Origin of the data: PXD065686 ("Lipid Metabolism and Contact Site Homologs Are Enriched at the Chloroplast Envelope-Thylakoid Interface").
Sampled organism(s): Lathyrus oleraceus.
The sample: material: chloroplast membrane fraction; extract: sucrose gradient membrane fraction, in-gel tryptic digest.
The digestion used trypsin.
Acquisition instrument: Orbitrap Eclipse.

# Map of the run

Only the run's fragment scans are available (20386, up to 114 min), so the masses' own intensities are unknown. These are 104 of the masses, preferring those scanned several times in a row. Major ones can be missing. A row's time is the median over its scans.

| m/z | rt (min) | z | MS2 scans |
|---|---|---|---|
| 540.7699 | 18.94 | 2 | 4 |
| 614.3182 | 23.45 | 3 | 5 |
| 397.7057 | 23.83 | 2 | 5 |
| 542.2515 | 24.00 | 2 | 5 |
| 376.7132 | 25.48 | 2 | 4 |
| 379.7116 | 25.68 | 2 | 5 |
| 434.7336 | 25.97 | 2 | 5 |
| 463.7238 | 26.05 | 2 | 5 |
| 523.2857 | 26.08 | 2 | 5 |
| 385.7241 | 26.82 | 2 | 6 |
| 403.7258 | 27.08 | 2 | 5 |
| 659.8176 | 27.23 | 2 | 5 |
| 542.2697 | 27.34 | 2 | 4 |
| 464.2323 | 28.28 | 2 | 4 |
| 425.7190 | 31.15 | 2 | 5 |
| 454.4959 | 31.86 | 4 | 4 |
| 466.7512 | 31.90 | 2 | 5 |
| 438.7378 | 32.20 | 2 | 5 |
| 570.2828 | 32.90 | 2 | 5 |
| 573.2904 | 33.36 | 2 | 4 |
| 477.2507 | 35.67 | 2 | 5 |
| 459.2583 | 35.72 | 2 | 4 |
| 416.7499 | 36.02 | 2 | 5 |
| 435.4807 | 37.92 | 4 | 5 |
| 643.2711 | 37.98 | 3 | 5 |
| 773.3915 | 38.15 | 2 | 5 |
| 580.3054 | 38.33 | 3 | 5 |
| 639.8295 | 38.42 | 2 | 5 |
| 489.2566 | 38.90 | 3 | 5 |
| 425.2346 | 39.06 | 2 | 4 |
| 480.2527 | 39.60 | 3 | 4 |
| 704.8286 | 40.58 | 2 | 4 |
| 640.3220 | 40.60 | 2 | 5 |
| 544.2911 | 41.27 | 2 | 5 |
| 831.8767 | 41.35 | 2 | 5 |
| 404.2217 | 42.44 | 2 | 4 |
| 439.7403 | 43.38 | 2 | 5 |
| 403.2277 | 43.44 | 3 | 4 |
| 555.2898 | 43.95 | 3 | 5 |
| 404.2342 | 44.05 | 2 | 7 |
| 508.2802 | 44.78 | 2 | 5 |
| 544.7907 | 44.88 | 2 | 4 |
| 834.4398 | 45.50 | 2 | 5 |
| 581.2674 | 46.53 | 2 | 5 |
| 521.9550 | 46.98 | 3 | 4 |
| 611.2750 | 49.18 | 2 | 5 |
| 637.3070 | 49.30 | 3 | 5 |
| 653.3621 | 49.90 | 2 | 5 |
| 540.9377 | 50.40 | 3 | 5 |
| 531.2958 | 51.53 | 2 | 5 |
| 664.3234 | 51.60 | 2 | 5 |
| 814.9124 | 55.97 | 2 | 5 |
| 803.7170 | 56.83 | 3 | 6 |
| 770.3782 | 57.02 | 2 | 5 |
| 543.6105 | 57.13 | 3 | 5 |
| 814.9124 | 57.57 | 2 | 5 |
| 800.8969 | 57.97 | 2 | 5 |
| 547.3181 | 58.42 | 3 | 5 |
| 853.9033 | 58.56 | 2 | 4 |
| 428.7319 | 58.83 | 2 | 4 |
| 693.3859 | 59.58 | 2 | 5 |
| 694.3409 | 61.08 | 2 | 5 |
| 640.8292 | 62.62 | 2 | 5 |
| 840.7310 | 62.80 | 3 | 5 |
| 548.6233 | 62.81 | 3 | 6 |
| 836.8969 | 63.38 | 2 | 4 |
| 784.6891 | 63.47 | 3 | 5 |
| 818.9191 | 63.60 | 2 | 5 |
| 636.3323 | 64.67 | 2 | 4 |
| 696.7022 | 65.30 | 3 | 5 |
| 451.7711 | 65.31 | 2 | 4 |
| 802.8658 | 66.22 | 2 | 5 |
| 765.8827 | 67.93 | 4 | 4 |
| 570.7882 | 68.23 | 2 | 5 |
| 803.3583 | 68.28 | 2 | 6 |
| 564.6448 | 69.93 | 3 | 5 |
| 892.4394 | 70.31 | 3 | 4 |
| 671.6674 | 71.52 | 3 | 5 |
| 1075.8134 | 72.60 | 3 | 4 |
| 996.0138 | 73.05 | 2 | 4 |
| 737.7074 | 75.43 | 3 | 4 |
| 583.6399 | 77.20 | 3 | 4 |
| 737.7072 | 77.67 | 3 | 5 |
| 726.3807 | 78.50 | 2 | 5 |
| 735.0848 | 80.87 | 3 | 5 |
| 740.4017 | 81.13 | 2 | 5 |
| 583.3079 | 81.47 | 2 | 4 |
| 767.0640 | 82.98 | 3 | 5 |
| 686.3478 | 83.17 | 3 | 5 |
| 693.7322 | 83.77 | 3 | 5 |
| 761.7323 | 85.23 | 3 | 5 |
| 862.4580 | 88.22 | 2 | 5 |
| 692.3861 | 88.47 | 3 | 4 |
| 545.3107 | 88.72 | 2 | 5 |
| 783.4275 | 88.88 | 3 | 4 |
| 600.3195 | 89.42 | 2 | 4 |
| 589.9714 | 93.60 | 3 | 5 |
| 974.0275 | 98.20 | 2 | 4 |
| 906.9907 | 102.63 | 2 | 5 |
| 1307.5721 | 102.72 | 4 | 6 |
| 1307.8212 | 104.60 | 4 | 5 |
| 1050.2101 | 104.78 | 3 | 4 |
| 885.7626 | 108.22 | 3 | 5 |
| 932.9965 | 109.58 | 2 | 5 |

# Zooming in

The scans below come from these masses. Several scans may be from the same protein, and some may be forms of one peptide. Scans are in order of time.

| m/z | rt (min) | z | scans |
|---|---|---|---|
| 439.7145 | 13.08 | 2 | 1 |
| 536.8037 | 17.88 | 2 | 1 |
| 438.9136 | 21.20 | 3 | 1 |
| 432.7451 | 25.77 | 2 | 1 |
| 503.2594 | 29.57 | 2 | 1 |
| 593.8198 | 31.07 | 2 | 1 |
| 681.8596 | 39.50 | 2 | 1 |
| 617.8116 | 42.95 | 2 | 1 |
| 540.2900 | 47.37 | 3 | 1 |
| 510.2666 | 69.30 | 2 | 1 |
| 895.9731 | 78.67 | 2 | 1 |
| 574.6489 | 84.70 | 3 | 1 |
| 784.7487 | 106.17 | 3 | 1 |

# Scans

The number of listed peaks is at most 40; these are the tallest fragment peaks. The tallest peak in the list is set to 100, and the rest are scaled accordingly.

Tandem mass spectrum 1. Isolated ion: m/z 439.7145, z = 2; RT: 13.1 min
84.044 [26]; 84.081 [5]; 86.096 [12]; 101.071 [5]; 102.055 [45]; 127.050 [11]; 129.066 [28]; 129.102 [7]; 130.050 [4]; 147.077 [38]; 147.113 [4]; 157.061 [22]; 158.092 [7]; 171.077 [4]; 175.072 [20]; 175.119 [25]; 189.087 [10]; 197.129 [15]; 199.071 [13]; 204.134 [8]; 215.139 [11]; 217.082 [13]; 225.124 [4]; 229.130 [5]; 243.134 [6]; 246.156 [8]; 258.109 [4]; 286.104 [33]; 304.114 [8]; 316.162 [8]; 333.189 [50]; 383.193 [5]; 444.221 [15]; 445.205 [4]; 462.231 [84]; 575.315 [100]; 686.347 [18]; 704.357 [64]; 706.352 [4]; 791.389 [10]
Putative peptide: SSELESAR
Estimated confidence: 99%
Close rivals: none
From: Uncharacterized protein (KIW84_074098, A0A9D4VSV0)
Marked peaks:
| m/z | ion |
|---|---|
| 175.119 | y1 |
| 246.156 | y2 |
| 333.189 | y3 |
| 462.231 | y4 |
| 575.315 | y5 |
| 704.357 | y6 |
| 791.389 | y7 |
| 175.072 | b2 |
| 304.114 | b3 |
| 158.092 | y1-NH3 |
| 229.130 | y2-NH3 |
| 316.162 | y3-NH3 |
| 444.221 | y4-H2O |
| 445.205 | y4-NH3 |
| 686.347 | y6-H2O |
| 157.061 | b2-H2O |
| 286.104 | b3-H2O |
| 147.077 | a2 |
| 189.087 | internal SE-CO |
| 199.071 | internal SE-H2O |
| 215.139 | internal EL-CO |
| 217.082 | internal SE |
| 225.124 | internal EL-H2O |
| 243.134 | internal EL |
| 84.044 | immonium E-H2O |
| 86.096 | immonium L/I |
| 102.055 | immonium E |

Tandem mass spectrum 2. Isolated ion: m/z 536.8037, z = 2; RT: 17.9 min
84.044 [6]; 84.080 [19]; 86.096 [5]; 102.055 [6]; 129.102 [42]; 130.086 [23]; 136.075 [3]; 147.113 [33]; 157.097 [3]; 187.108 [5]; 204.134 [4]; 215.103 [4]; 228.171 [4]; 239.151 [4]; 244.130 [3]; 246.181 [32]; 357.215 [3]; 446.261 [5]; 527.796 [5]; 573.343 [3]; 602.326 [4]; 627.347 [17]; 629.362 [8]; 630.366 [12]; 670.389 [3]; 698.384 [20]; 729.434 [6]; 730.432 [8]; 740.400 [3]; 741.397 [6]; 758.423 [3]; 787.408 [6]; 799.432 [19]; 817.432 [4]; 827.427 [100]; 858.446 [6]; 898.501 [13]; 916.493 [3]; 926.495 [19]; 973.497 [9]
Putative peptide: VRELEAEVK
Estimated confidence: 99%
Close rivals: none
From: Uncharacterized protein (KIW84_074098, A0A9D4VSV0)
Marked peaks:
| m/z | ion |
|---|---|
| 147.113 | y1 |
| 246.181 | y2 |
| 446.261 | y4 |
| 817.432 | y7 |
| 627.347 | b5 |
| 698.384 | b6 |
| 827.427 | b7 |
| 926.495 | b8 |
| 129.102 | y1-H2O |
| 130.086 | y1-NH3 |
| 228.171 | y2-H2O |
| 357.215 | y3-H2O |
| 239.151 | b2-NH3 |
| 670.389 | a6 |
| 799.432 | a7 |
| 898.501 | a8 |
| 527.796 | prec-H2O^2 |
| 84.044 | immonium E-H2O |
| 84.080 | immonium K-NH3 |
| 86.096 | immonium L/I |
| 102.055 | immonium E |

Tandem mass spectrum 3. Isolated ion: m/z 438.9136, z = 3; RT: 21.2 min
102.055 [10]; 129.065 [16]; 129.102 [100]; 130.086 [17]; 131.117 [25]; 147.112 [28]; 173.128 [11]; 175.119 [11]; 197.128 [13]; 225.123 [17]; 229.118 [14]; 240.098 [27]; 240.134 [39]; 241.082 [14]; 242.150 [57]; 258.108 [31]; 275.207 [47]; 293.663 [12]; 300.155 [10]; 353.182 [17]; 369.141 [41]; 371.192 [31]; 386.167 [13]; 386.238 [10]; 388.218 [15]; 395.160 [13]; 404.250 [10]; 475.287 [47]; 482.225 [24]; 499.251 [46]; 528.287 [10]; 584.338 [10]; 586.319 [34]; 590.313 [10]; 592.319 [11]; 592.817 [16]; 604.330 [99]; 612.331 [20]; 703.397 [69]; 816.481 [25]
Putative peptide: LQEQIVEAEKK
Estimated confidence: 99%
Close rivals: none
From: Uncharacterized protein (KIW84_074098, A0A9D4VSV0)
Marked peaks:
| m/z | ion |
|---|---|
| 147.112 | y1 |
| 275.207 | y2 |
| 404.250 | y3 |
| 475.287 | y4 |
| 604.330 | y5 |
| 703.397 | y6 |
| 816.481 | y7 |
| 242.150 | b2 |
| 371.192 | b3 |
| 499.251 | b4 |
| 612.331 | b5 |
| 129.102 | y1-H2O |
| 130.086 | y1-NH3 |
| 386.238 | y3-H2O |
| 586.319 | y5-H2O |
| 293.663 | y5-H2O^2 |
| 528.287 | y9-H2O^2 |
| 592.319 | y10-H2O^2 |
| 592.817 | y10-NH3^2 |
| 225.123 | b2-NH3 |
| 353.182 | b3-H2O |
| 482.225 | b4-NH3 |
| 584.338 | a5 |
| 229.118 | internal VE |
| 240.098 | internal QE-H2O |
| 258.108 | internal QE |
| 300.155 | internal VEA |
| 386.167 | internal QEQ |
| 102.055 | immonium E |

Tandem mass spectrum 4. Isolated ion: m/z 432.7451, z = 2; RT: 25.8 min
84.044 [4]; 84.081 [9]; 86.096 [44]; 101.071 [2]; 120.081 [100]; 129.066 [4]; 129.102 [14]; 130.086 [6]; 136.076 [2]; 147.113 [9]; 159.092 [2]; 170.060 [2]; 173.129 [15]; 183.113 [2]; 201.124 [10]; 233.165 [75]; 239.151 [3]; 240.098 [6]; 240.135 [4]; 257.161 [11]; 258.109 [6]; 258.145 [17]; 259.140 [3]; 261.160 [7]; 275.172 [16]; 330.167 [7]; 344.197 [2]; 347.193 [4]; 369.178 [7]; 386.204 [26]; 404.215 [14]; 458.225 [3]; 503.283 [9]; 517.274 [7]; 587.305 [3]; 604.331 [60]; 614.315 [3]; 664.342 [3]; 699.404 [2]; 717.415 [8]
Putative peptide: FITVEQK
Estimated confidence: 99%
Close rivals: none
From: Uncharacterized protein (KIW84_074098, A0A9D4VSV0)
Marked peaks:
| m/z | ion |
|---|---|
| 147.113 | y1 |
| 275.172 | y2 |
| 404.215 | y3 |
| 503.283 | y4 |
| 604.331 | y5 |
| 717.415 | y6 |
| 261.160 | b2 |
| 129.102 | y1-H2O |
| 130.086 | y1-NH3 |
| 257.161 | y2-H2O |
| 258.145 | y2-NH3 |
| 386.204 | y3-H2O |
| 587.305 | y5-NH3 |
| 699.404 | y6-H2O |
| 344.197 | b3-H2O |
| 233.165 | a2 |
| 173.129 | internal TV-CO |
| 183.113 | internal TV-H2O |
| 201.124 | internal TV |
| 240.098 | internal EQ-H2O |
| 258.109 | internal EQ |
| 330.167 | internal TVE |
| 458.225 | internal TVEQ |
| 84.044 | immonium E-H2O |
| 84.081 | immonium K-NH3 |
| 86.096 | immonium L/I |
| 101.071 | immonium Q |
| 120.081 | immonium F |

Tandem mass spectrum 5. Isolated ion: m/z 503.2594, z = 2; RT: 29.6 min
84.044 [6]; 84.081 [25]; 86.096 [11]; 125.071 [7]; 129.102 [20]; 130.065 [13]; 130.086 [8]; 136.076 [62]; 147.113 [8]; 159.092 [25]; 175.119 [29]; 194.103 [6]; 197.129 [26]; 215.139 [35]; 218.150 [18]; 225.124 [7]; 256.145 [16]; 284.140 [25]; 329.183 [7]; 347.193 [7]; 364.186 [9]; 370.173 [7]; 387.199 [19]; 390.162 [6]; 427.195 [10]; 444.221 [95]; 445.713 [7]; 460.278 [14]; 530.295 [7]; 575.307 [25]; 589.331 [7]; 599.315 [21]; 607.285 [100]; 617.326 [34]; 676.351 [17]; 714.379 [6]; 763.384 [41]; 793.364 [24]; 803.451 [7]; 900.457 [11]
Putative peptide: ELSTDLEAK
Estimated confidence: 99%
Close rivals: none
From: Uncharacterized protein (KIW84_074098, A0A9D4VSV0)
Marked peaks:
| m/z | ion |
|---|---|
| 147.113 | y1 |
| 218.150 | y2 |
| 347.193 | y3 |
| 460.278 | y4 |
| 575.307 | y5 |
| 676.351 | y6 |
| 763.384 | y7 |
| 129.102 | y1-H2O |
| 130.086 | y1-NH3 |
| 329.183 | y3-H2O |
| 225.124 | b2-H2O |
| 215.139 | a2 |
| 84.044 | immonium E-H2O |
| 84.081 | immonium K-NH3 |
| 86.096 | immonium L/I |
Apparently also in the isolation window: KVASSGSPWYGPDR, charge 3, m/z 502.92; its peaks: y1 175.119, y3 387.199, y4 444.221, b6 530.295, y5 607.285, b7 617.326, b8 714.379, y6 793.364, b9 900.457

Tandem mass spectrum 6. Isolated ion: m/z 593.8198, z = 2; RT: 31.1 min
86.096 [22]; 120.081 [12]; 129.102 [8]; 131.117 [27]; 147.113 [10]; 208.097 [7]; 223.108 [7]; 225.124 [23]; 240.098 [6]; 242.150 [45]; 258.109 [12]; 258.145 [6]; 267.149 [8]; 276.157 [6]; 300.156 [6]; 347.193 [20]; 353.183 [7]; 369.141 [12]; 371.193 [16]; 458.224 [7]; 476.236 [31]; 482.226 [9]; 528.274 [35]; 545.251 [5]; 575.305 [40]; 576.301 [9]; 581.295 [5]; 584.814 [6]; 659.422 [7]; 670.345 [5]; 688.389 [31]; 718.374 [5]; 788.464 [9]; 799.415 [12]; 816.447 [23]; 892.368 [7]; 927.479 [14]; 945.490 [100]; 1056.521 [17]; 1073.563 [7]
Relative to scan 3, the neutral mass is about 128.09 Da lighter. Shared peaks include scan 3's b2, b3 and y1. Shifted by that mass: that scan's y3 to 276.157 (y2 here), y4 to 347.193 (y3 here), y5 to 476.236 (y4 here), y6 to 575.305 (y5 here), y7 to 688.389 (y6 here).
Putative peptide: LQEQIVEAEK
Estimated confidence: 99%
Close rivals: none
From: Uncharacterized protein (KIW84_074098, A0A9D4VSV0)
Marked peaks:
| m/z | ion |
|---|---|
| 147.113 | y1 |
| 276.157 | y2 |
| 347.193 | y3 |
| 476.236 | y4 |
| 575.305 | y5 |
| 688.389 | y6 |
| 816.447 | y7 |
| 945.490 | y8 |
| 242.150 | b2 |
| 371.193 | b3 |
| 129.102 | y1-H2O |
| 258.145 | y2-H2O |
| 458.224 | y4-H2O |
| 799.415 | y7-NH3 |
| 927.479 | y8-H2O |
| 1056.521 | y9-NH3 |
| 528.274 | y9-H2O^2 |
| 225.124 | b2-NH3 |
| 353.183 | b3-H2O |
| 482.226 | b4-NH3 |
| 584.814 | prec-H2O^2 |
| 240.098 | internal QE-H2O |
| 258.109 | internal QE |
| 300.156 | internal VEA |
| 86.096 | immonium L/I |

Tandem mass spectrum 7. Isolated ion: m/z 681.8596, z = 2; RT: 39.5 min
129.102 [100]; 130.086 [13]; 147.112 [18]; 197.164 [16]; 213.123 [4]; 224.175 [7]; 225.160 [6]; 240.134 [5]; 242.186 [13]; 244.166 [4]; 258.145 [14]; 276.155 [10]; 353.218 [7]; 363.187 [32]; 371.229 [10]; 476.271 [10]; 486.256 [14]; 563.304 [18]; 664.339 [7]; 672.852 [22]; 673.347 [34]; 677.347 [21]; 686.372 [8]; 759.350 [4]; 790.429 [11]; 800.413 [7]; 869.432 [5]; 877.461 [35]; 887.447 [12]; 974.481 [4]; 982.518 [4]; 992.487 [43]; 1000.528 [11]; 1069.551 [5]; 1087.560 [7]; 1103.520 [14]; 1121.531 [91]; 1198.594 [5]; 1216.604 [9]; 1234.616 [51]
Putative peptide: KLEDSLNSLSEK
Estimated confidence: 99%
Close rivals: none
From: Uncharacterized protein (KIW84_074098, A0A9D4VSV0)
Marked peaks:
| m/z | ion |
|---|---|
| 147.112 | y1 |
| 276.155 | y2 |
| 363.187 | y3 |
| 476.271 | y4 |
| 563.304 | y5 |
| 677.347 | y6 |
| 790.429 | y7 |
| 877.461 | y8 |
| 992.487 | y9 |
| 1121.531 | y10 |
| 1234.616 | y11 |
| 242.186 | b2 |
| 371.229 | b3 |
| 486.256 | b4 |
| 686.372 | b6 |
| 800.413 | b7 |
| 887.447 | b8 |
| 1000.528 | b9 |
| 1087.560 | b10 |
| 1216.604 | b11 |
| 129.102 | y1-H2O |
| 130.086 | y1-NH3 |
| 258.145 | y2-H2O |
| 974.481 | y9-H2O |
| 1103.520 | y10-H2O |
| 224.175 | b2-H2O |
| 225.160 | b2-NH3 |
| 353.218 | b3-H2O |
| 869.432 | b8-H2O |
| 982.518 | b9-H2O |
| 1069.551 | b10-H2O |
| 1198.594 | b11-H2O |
| 672.852 | prec-H2O^2 |
| 673.347 | prec-NH3^2 |

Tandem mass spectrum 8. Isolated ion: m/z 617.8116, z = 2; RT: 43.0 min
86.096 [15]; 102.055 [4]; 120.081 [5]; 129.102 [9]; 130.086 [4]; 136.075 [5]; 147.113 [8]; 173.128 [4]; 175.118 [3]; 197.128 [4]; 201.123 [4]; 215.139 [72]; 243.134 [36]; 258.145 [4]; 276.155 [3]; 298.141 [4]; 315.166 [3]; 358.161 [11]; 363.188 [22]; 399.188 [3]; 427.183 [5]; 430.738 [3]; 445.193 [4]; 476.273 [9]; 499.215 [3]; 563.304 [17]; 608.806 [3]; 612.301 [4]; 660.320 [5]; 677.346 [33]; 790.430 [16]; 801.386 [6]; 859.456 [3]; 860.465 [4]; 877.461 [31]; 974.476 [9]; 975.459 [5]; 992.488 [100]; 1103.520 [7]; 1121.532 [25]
Against scan 7, the neutral mass is about 128.10 Da lighter. The peaks in common include scan 7's y3, y4, y5, y6, y7, y8, y9 and y10. Shifted by that mass: that scan's b3 to 243.134 (b2 here), b4 to 358.161 (b3 here).
Putative peptide: LEDSLNSLSEK
Estimated confidence: 99%
Close rivals: none
From: Uncharacterized protein (KIW84_074098, A0A9D4VSV0)
Marked peaks:
| m/z | ion |
|---|---|
| 147.113 | y1 |
| 276.155 | y2 |
| 363.188 | y3 |
| 476.273 | y4 |
| 563.304 | y5 |
| 677.346 | y6 |
| 790.430 | y7 |
| 877.461 | y8 |
| 992.488 | y9 |
| 1121.532 | y10 |
| 243.134 | b2 |
| 358.161 | b3 |
| 445.193 | b4 |
| 129.102 | y1-H2O |
| 130.086 | y1-NH3 |
| 258.145 | y2-H2O |
| 660.320 | y6-NH3 |
| 859.456 | y8-H2O |
| 974.476 | y9-H2O |
| 975.459 | y9-NH3 |
| 1103.520 | y10-H2O |
| 427.183 | b4-H2O |
| 215.139 | a2 |
| 608.806 | prec-H2O^2 |
| 173.128 | internal SL-CO |
| 201.123 | internal SL |
| 315.166 | internal SLN |
| 86.096 | immonium L/I |
| 102.055 | immonium E |

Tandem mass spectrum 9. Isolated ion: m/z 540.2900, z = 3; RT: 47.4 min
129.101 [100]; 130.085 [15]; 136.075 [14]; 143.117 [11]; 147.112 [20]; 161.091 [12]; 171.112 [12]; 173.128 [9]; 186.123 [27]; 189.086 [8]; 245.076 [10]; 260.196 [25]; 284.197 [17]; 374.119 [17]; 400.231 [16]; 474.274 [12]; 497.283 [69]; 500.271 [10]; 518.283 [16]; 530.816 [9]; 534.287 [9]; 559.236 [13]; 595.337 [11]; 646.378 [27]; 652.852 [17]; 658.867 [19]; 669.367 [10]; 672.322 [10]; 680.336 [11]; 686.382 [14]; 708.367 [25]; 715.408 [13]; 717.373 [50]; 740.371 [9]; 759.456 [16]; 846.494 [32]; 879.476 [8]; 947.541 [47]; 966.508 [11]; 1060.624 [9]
Putative peptide: GKEDEITSLKEELK
Estimated confidence: 99%
Close rivals: none
From: Uncharacterized protein (KIW84_074098, A0A9D4VSV0)
Marked peaks:
| m/z | ion |
|---|---|
| 147.112 | y1 |
| 260.196 | y2 |
| 518.283 | y4 |
| 646.378 | y5 |
| 759.456 | y6 |
| 846.494 | y7 |
| 947.541 | y8 |
| 474.274 | y8^2 |
| 1060.624 | y9 |
| 530.816 | y9^2 |
| 595.337 | y10^2 |
| 652.852 | y11^2 |
| 717.373 | y12^2 |
| 186.123 | b2 |
| 559.236 | b5 |
| 672.322 | b6 |
| 680.336 | b12^2 |
| 129.101 | y1-H2O |
| 130.085 | y1-NH3 |
| 500.271 | y4-H2O |
| 708.367 | y12-H2O^2 |
| 534.287 | prec-H2O^3 |
| 161.091 | internal TS-CO |
| 189.086 | internal TS |
| 245.076 | internal ED |
| 374.119 | internal EDE |

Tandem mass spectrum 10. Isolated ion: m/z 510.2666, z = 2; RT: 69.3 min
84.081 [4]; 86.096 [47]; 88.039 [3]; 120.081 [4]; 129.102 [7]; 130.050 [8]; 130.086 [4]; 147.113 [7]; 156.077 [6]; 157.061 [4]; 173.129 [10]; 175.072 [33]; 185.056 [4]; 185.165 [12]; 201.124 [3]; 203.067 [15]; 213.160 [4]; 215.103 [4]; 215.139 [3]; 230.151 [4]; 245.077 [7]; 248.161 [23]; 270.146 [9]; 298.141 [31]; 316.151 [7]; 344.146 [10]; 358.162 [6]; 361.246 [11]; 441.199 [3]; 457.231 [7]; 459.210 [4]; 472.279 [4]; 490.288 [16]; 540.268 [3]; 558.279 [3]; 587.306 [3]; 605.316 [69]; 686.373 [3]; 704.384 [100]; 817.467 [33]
Putative peptide: DSLVDELTK
Estimated confidence: 99%
Close rivals: none
From: Uncharacterized protein (KIW84_074098, A0A9D4VSV0)
Marked peaks:
| m/z | ion |
|---|---|
| 147.113 | y1 |
| 248.161 | y2 |
| 361.246 | y3 |
| 490.288 | y4 |
| 605.316 | y5 |
| 704.384 | y6 |
| 817.467 | y7 |
| 203.067 | b2 |
| 316.151 | b3 |
| 129.102 | y1-H2O |
| 130.086 | y1-NH3 |
| 230.151 | y2-H2O |
| 472.279 | y4-H2O |
| 587.306 | y5-H2O |
| 686.373 | y6-H2O |
| 185.056 | b2-H2O |
| 298.141 | b3-H2O |
| 88.039 | a1 |
| 175.072 | a2 |
| 173.129 | internal SL-CO |
| 185.165 | internal LV-CO |
| 201.124 | internal SL |
| 213.160 | internal LV |
| 215.103 | internal VD |
| 215.139 | internal LT |
| 245.077 | internal DE |
| 344.146 | internal VDE |
| 358.162 | internal DEL |
| 457.231 | internal LVDE |
| 459.210 | internal DELT |
| 84.081 | immonium K-NH3 |
| 86.096 | immonium L/I |

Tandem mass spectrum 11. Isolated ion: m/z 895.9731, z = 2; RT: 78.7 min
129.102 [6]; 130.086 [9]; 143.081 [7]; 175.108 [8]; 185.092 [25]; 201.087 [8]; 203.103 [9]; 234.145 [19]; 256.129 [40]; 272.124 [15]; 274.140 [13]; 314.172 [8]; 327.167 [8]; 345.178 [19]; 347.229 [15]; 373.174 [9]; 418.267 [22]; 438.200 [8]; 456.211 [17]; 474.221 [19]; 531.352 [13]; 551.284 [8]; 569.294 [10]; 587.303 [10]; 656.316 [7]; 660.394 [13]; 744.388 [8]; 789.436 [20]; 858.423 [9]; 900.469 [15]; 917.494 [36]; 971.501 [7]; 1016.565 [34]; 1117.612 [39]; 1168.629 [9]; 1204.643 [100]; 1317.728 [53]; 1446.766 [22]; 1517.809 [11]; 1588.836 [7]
Putative peptide: TTAAELSTVQEELALSK
Estimated confidence: 99%
Close rivals: none
From: Uncharacterized protein (KIW84_074098, A0A9D4VSV0)
Marked peaks:
| m/z | ion |
|---|---|
| 234.145 | y2 |
| 347.229 | y3 |
| 418.267 | y4 |
| 531.352 | y5 |
| 660.394 | y6 |
| 789.436 | y7 |
| 917.494 | y8 |
| 1016.565 | y9 |
| 1117.612 | y10 |
| 1204.643 | y11 |
| 1317.728 | y12 |
| 1446.766 | y13 |
| 1517.809 | y14 |
| 1588.836 | y15 |
| 203.103 | b2 |
| 274.140 | b3 |
| 345.178 | b4 |
| 474.221 | b5 |
| 587.303 | b6 |
| 129.102 | y1-H2O |
| 130.086 | y1-NH3 |
| 900.469 | y8-NH3 |
| 185.092 | b2-H2O |
| 256.129 | b3-H2O |
| 327.167 | b4-H2O |
| 456.211 | b5-H2O |
| 569.294 | b6-H2O |
| 175.108 | a2 |
| 143.081 | internal AA |
| 201.087 | internal AE |
| 272.124 | internal AAE |
| 314.172 | internal AEL |
| 373.174 | internal TAAE |

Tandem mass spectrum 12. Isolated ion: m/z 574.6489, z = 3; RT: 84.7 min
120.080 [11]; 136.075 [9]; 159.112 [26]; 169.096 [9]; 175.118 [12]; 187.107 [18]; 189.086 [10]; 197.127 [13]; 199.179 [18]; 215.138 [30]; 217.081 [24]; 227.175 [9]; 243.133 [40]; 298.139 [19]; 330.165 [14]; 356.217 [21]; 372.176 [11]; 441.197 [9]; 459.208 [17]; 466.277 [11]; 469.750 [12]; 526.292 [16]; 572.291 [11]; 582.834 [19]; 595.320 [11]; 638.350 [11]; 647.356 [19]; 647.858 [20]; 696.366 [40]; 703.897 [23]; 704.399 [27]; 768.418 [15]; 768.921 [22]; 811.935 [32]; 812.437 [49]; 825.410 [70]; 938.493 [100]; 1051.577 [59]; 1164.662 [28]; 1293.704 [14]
Putative peptide: VSELELLLETEKYR
Estimated confidence: 99%
Close rivals: none
From: Uncharacterized protein (KIW84_074098, A0A9D4VSV0)
Marked peaks:
| m/z | ion |
|---|---|
| 175.118 | y1 |
| 466.277 | y3 |
| 595.320 | y4 |
| 696.366 | y5 |
| 825.410 | y6 |
| 938.493 | y7 |
| 469.750 | y7^2 |
| 1051.577 | y8 |
| 526.292 | y8^2 |
| 1164.662 | y9 |
| 582.834 | y9^2 |
| 1293.704 | y10 |
| 647.356 | y10^2 |
| 703.897 | y11^2 |
| 768.418 | y12^2 |
| 811.935 | y13^2 |
| 187.107 | b2 |
| 638.350 | y10-H2O^2 |
| 169.096 | b2-H2O |
| 298.139 | b3-H2O |
| 159.112 | a2 |
| 189.086 | internal SE-CO |
| 199.179 | internal LL-CO |
| 215.138 | internal EL-CO |
| 217.081 | internal SE |
| 227.175 | internal LL |
| 243.133 | internal EL |
| 330.165 | internal SEL |
| 356.217 | internal LEL |
| 372.176 | internal ELE |
| 459.208 | internal SELE |
| 136.075 | immonium Y |
| 647.858 | y10^2 13C |
| 704.399 | y11^2 13C |
| 768.921 | y12^2 13C |
| 812.437 | y13^2 13C |

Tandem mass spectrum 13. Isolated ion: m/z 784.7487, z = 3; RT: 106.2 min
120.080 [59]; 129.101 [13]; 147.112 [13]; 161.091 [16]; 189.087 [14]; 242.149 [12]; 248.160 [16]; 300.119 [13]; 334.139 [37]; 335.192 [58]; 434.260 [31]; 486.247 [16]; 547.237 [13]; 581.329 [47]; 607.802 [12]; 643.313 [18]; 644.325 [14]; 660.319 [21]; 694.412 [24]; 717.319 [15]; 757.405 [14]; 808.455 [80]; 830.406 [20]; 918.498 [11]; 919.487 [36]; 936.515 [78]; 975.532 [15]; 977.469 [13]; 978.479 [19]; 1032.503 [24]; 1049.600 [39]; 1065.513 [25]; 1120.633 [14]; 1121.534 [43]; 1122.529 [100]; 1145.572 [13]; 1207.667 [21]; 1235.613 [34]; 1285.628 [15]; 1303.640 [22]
Putative peptide: TSETQIKEDLSALQNLFVSTK
Estimated confidence: 99%
Close rivals: none
From: Uncharacterized protein (KIW84_074098, A0A9D4VSV0)
Marked peaks:
| m/z | ion |
|---|---|
| 147.112 | y1 |
| 248.160 | y2 |
| 335.192 | y3 |
| 434.260 | y4 |
| 581.329 | y5 |
| 694.412 | y6 |
| 808.455 | y7 |
| 936.515 | y8 |
| 1049.600 | y9 |
| 1120.633 | y10 |
| 1207.667 | y11 |
| 189.087 | b2 |
| 547.237 | b5 |
| 660.319 | b6 |
| 1145.572 | b10 |
| 1303.640 | b12 |
| 129.101 | y1-H2O |
| 918.498 | y8-H2O |
| 919.487 | y8-NH3 |
| 300.119 | b3-H2O |
| 607.802 | b11-H2O^2 |
| 1285.628 | b12-H2O |
| 643.313 | b12-H2O^2 |
| 161.091 | a2 |
| 242.149 | internal QI |
| 120.080 | immonium F |

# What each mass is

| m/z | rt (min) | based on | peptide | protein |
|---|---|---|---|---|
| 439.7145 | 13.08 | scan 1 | SSELESAR | Uncharacterized protein (A0A9D4VSV0) |
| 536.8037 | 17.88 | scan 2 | VRELEAEVK | Uncharacterized protein (A0A9D4VSV0) |
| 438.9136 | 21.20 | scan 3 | LQEQIVEAEKK | Uncharacterized protein (A0A9D4VSV0) |
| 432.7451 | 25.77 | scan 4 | FITVEQK | Uncharacterized protein (A0A9D4VSV0) |
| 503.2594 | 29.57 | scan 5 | ELSTDLEAK | Uncharacterized protein (A0A9D4VSV0) |
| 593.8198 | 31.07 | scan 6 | LQEQIVEAEK | Uncharacterized protein (A0A9D4VSV0) |
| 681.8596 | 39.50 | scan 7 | KLEDSLNSLSEK | Uncharacterized protein (A0A9D4VSV0) |
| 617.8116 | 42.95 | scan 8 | LEDSLNSLSEK | Uncharacterized protein (A0A9D4VSV0) |
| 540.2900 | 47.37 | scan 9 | GKEDEITSLKEELK | Uncharacterized protein (A0A9D4VSV0) |
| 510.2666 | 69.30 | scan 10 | DSLVDELTK | Uncharacterized protein (A0A9D4VSV0) |
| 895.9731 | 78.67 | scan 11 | TTAAELSTVQEELALSK | Uncharacterized protein (A0A9D4VSV0) |
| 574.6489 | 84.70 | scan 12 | VSELELLLETEKYR | Uncharacterized protein (A0A9D4VSV0) |
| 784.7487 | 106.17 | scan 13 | TSETQIKEDLSALQNLFVSTK | Uncharacterized protein (A0A9D4VSV0) |

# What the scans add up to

- Scans 1, 2, 3, 4, 5, 6, 7, 8, 9, 10, 11, 12 and 13: 13 peptides of Uncharacterized protein (KIW84_074098, A0A9D4VSV0). These scans cover residues 90-98, 142-152, 246-259, 277-293, 307-315, 322-342, 349-356, 413-421, 499-505, 625-638 and 711-722 of its 1360 residues.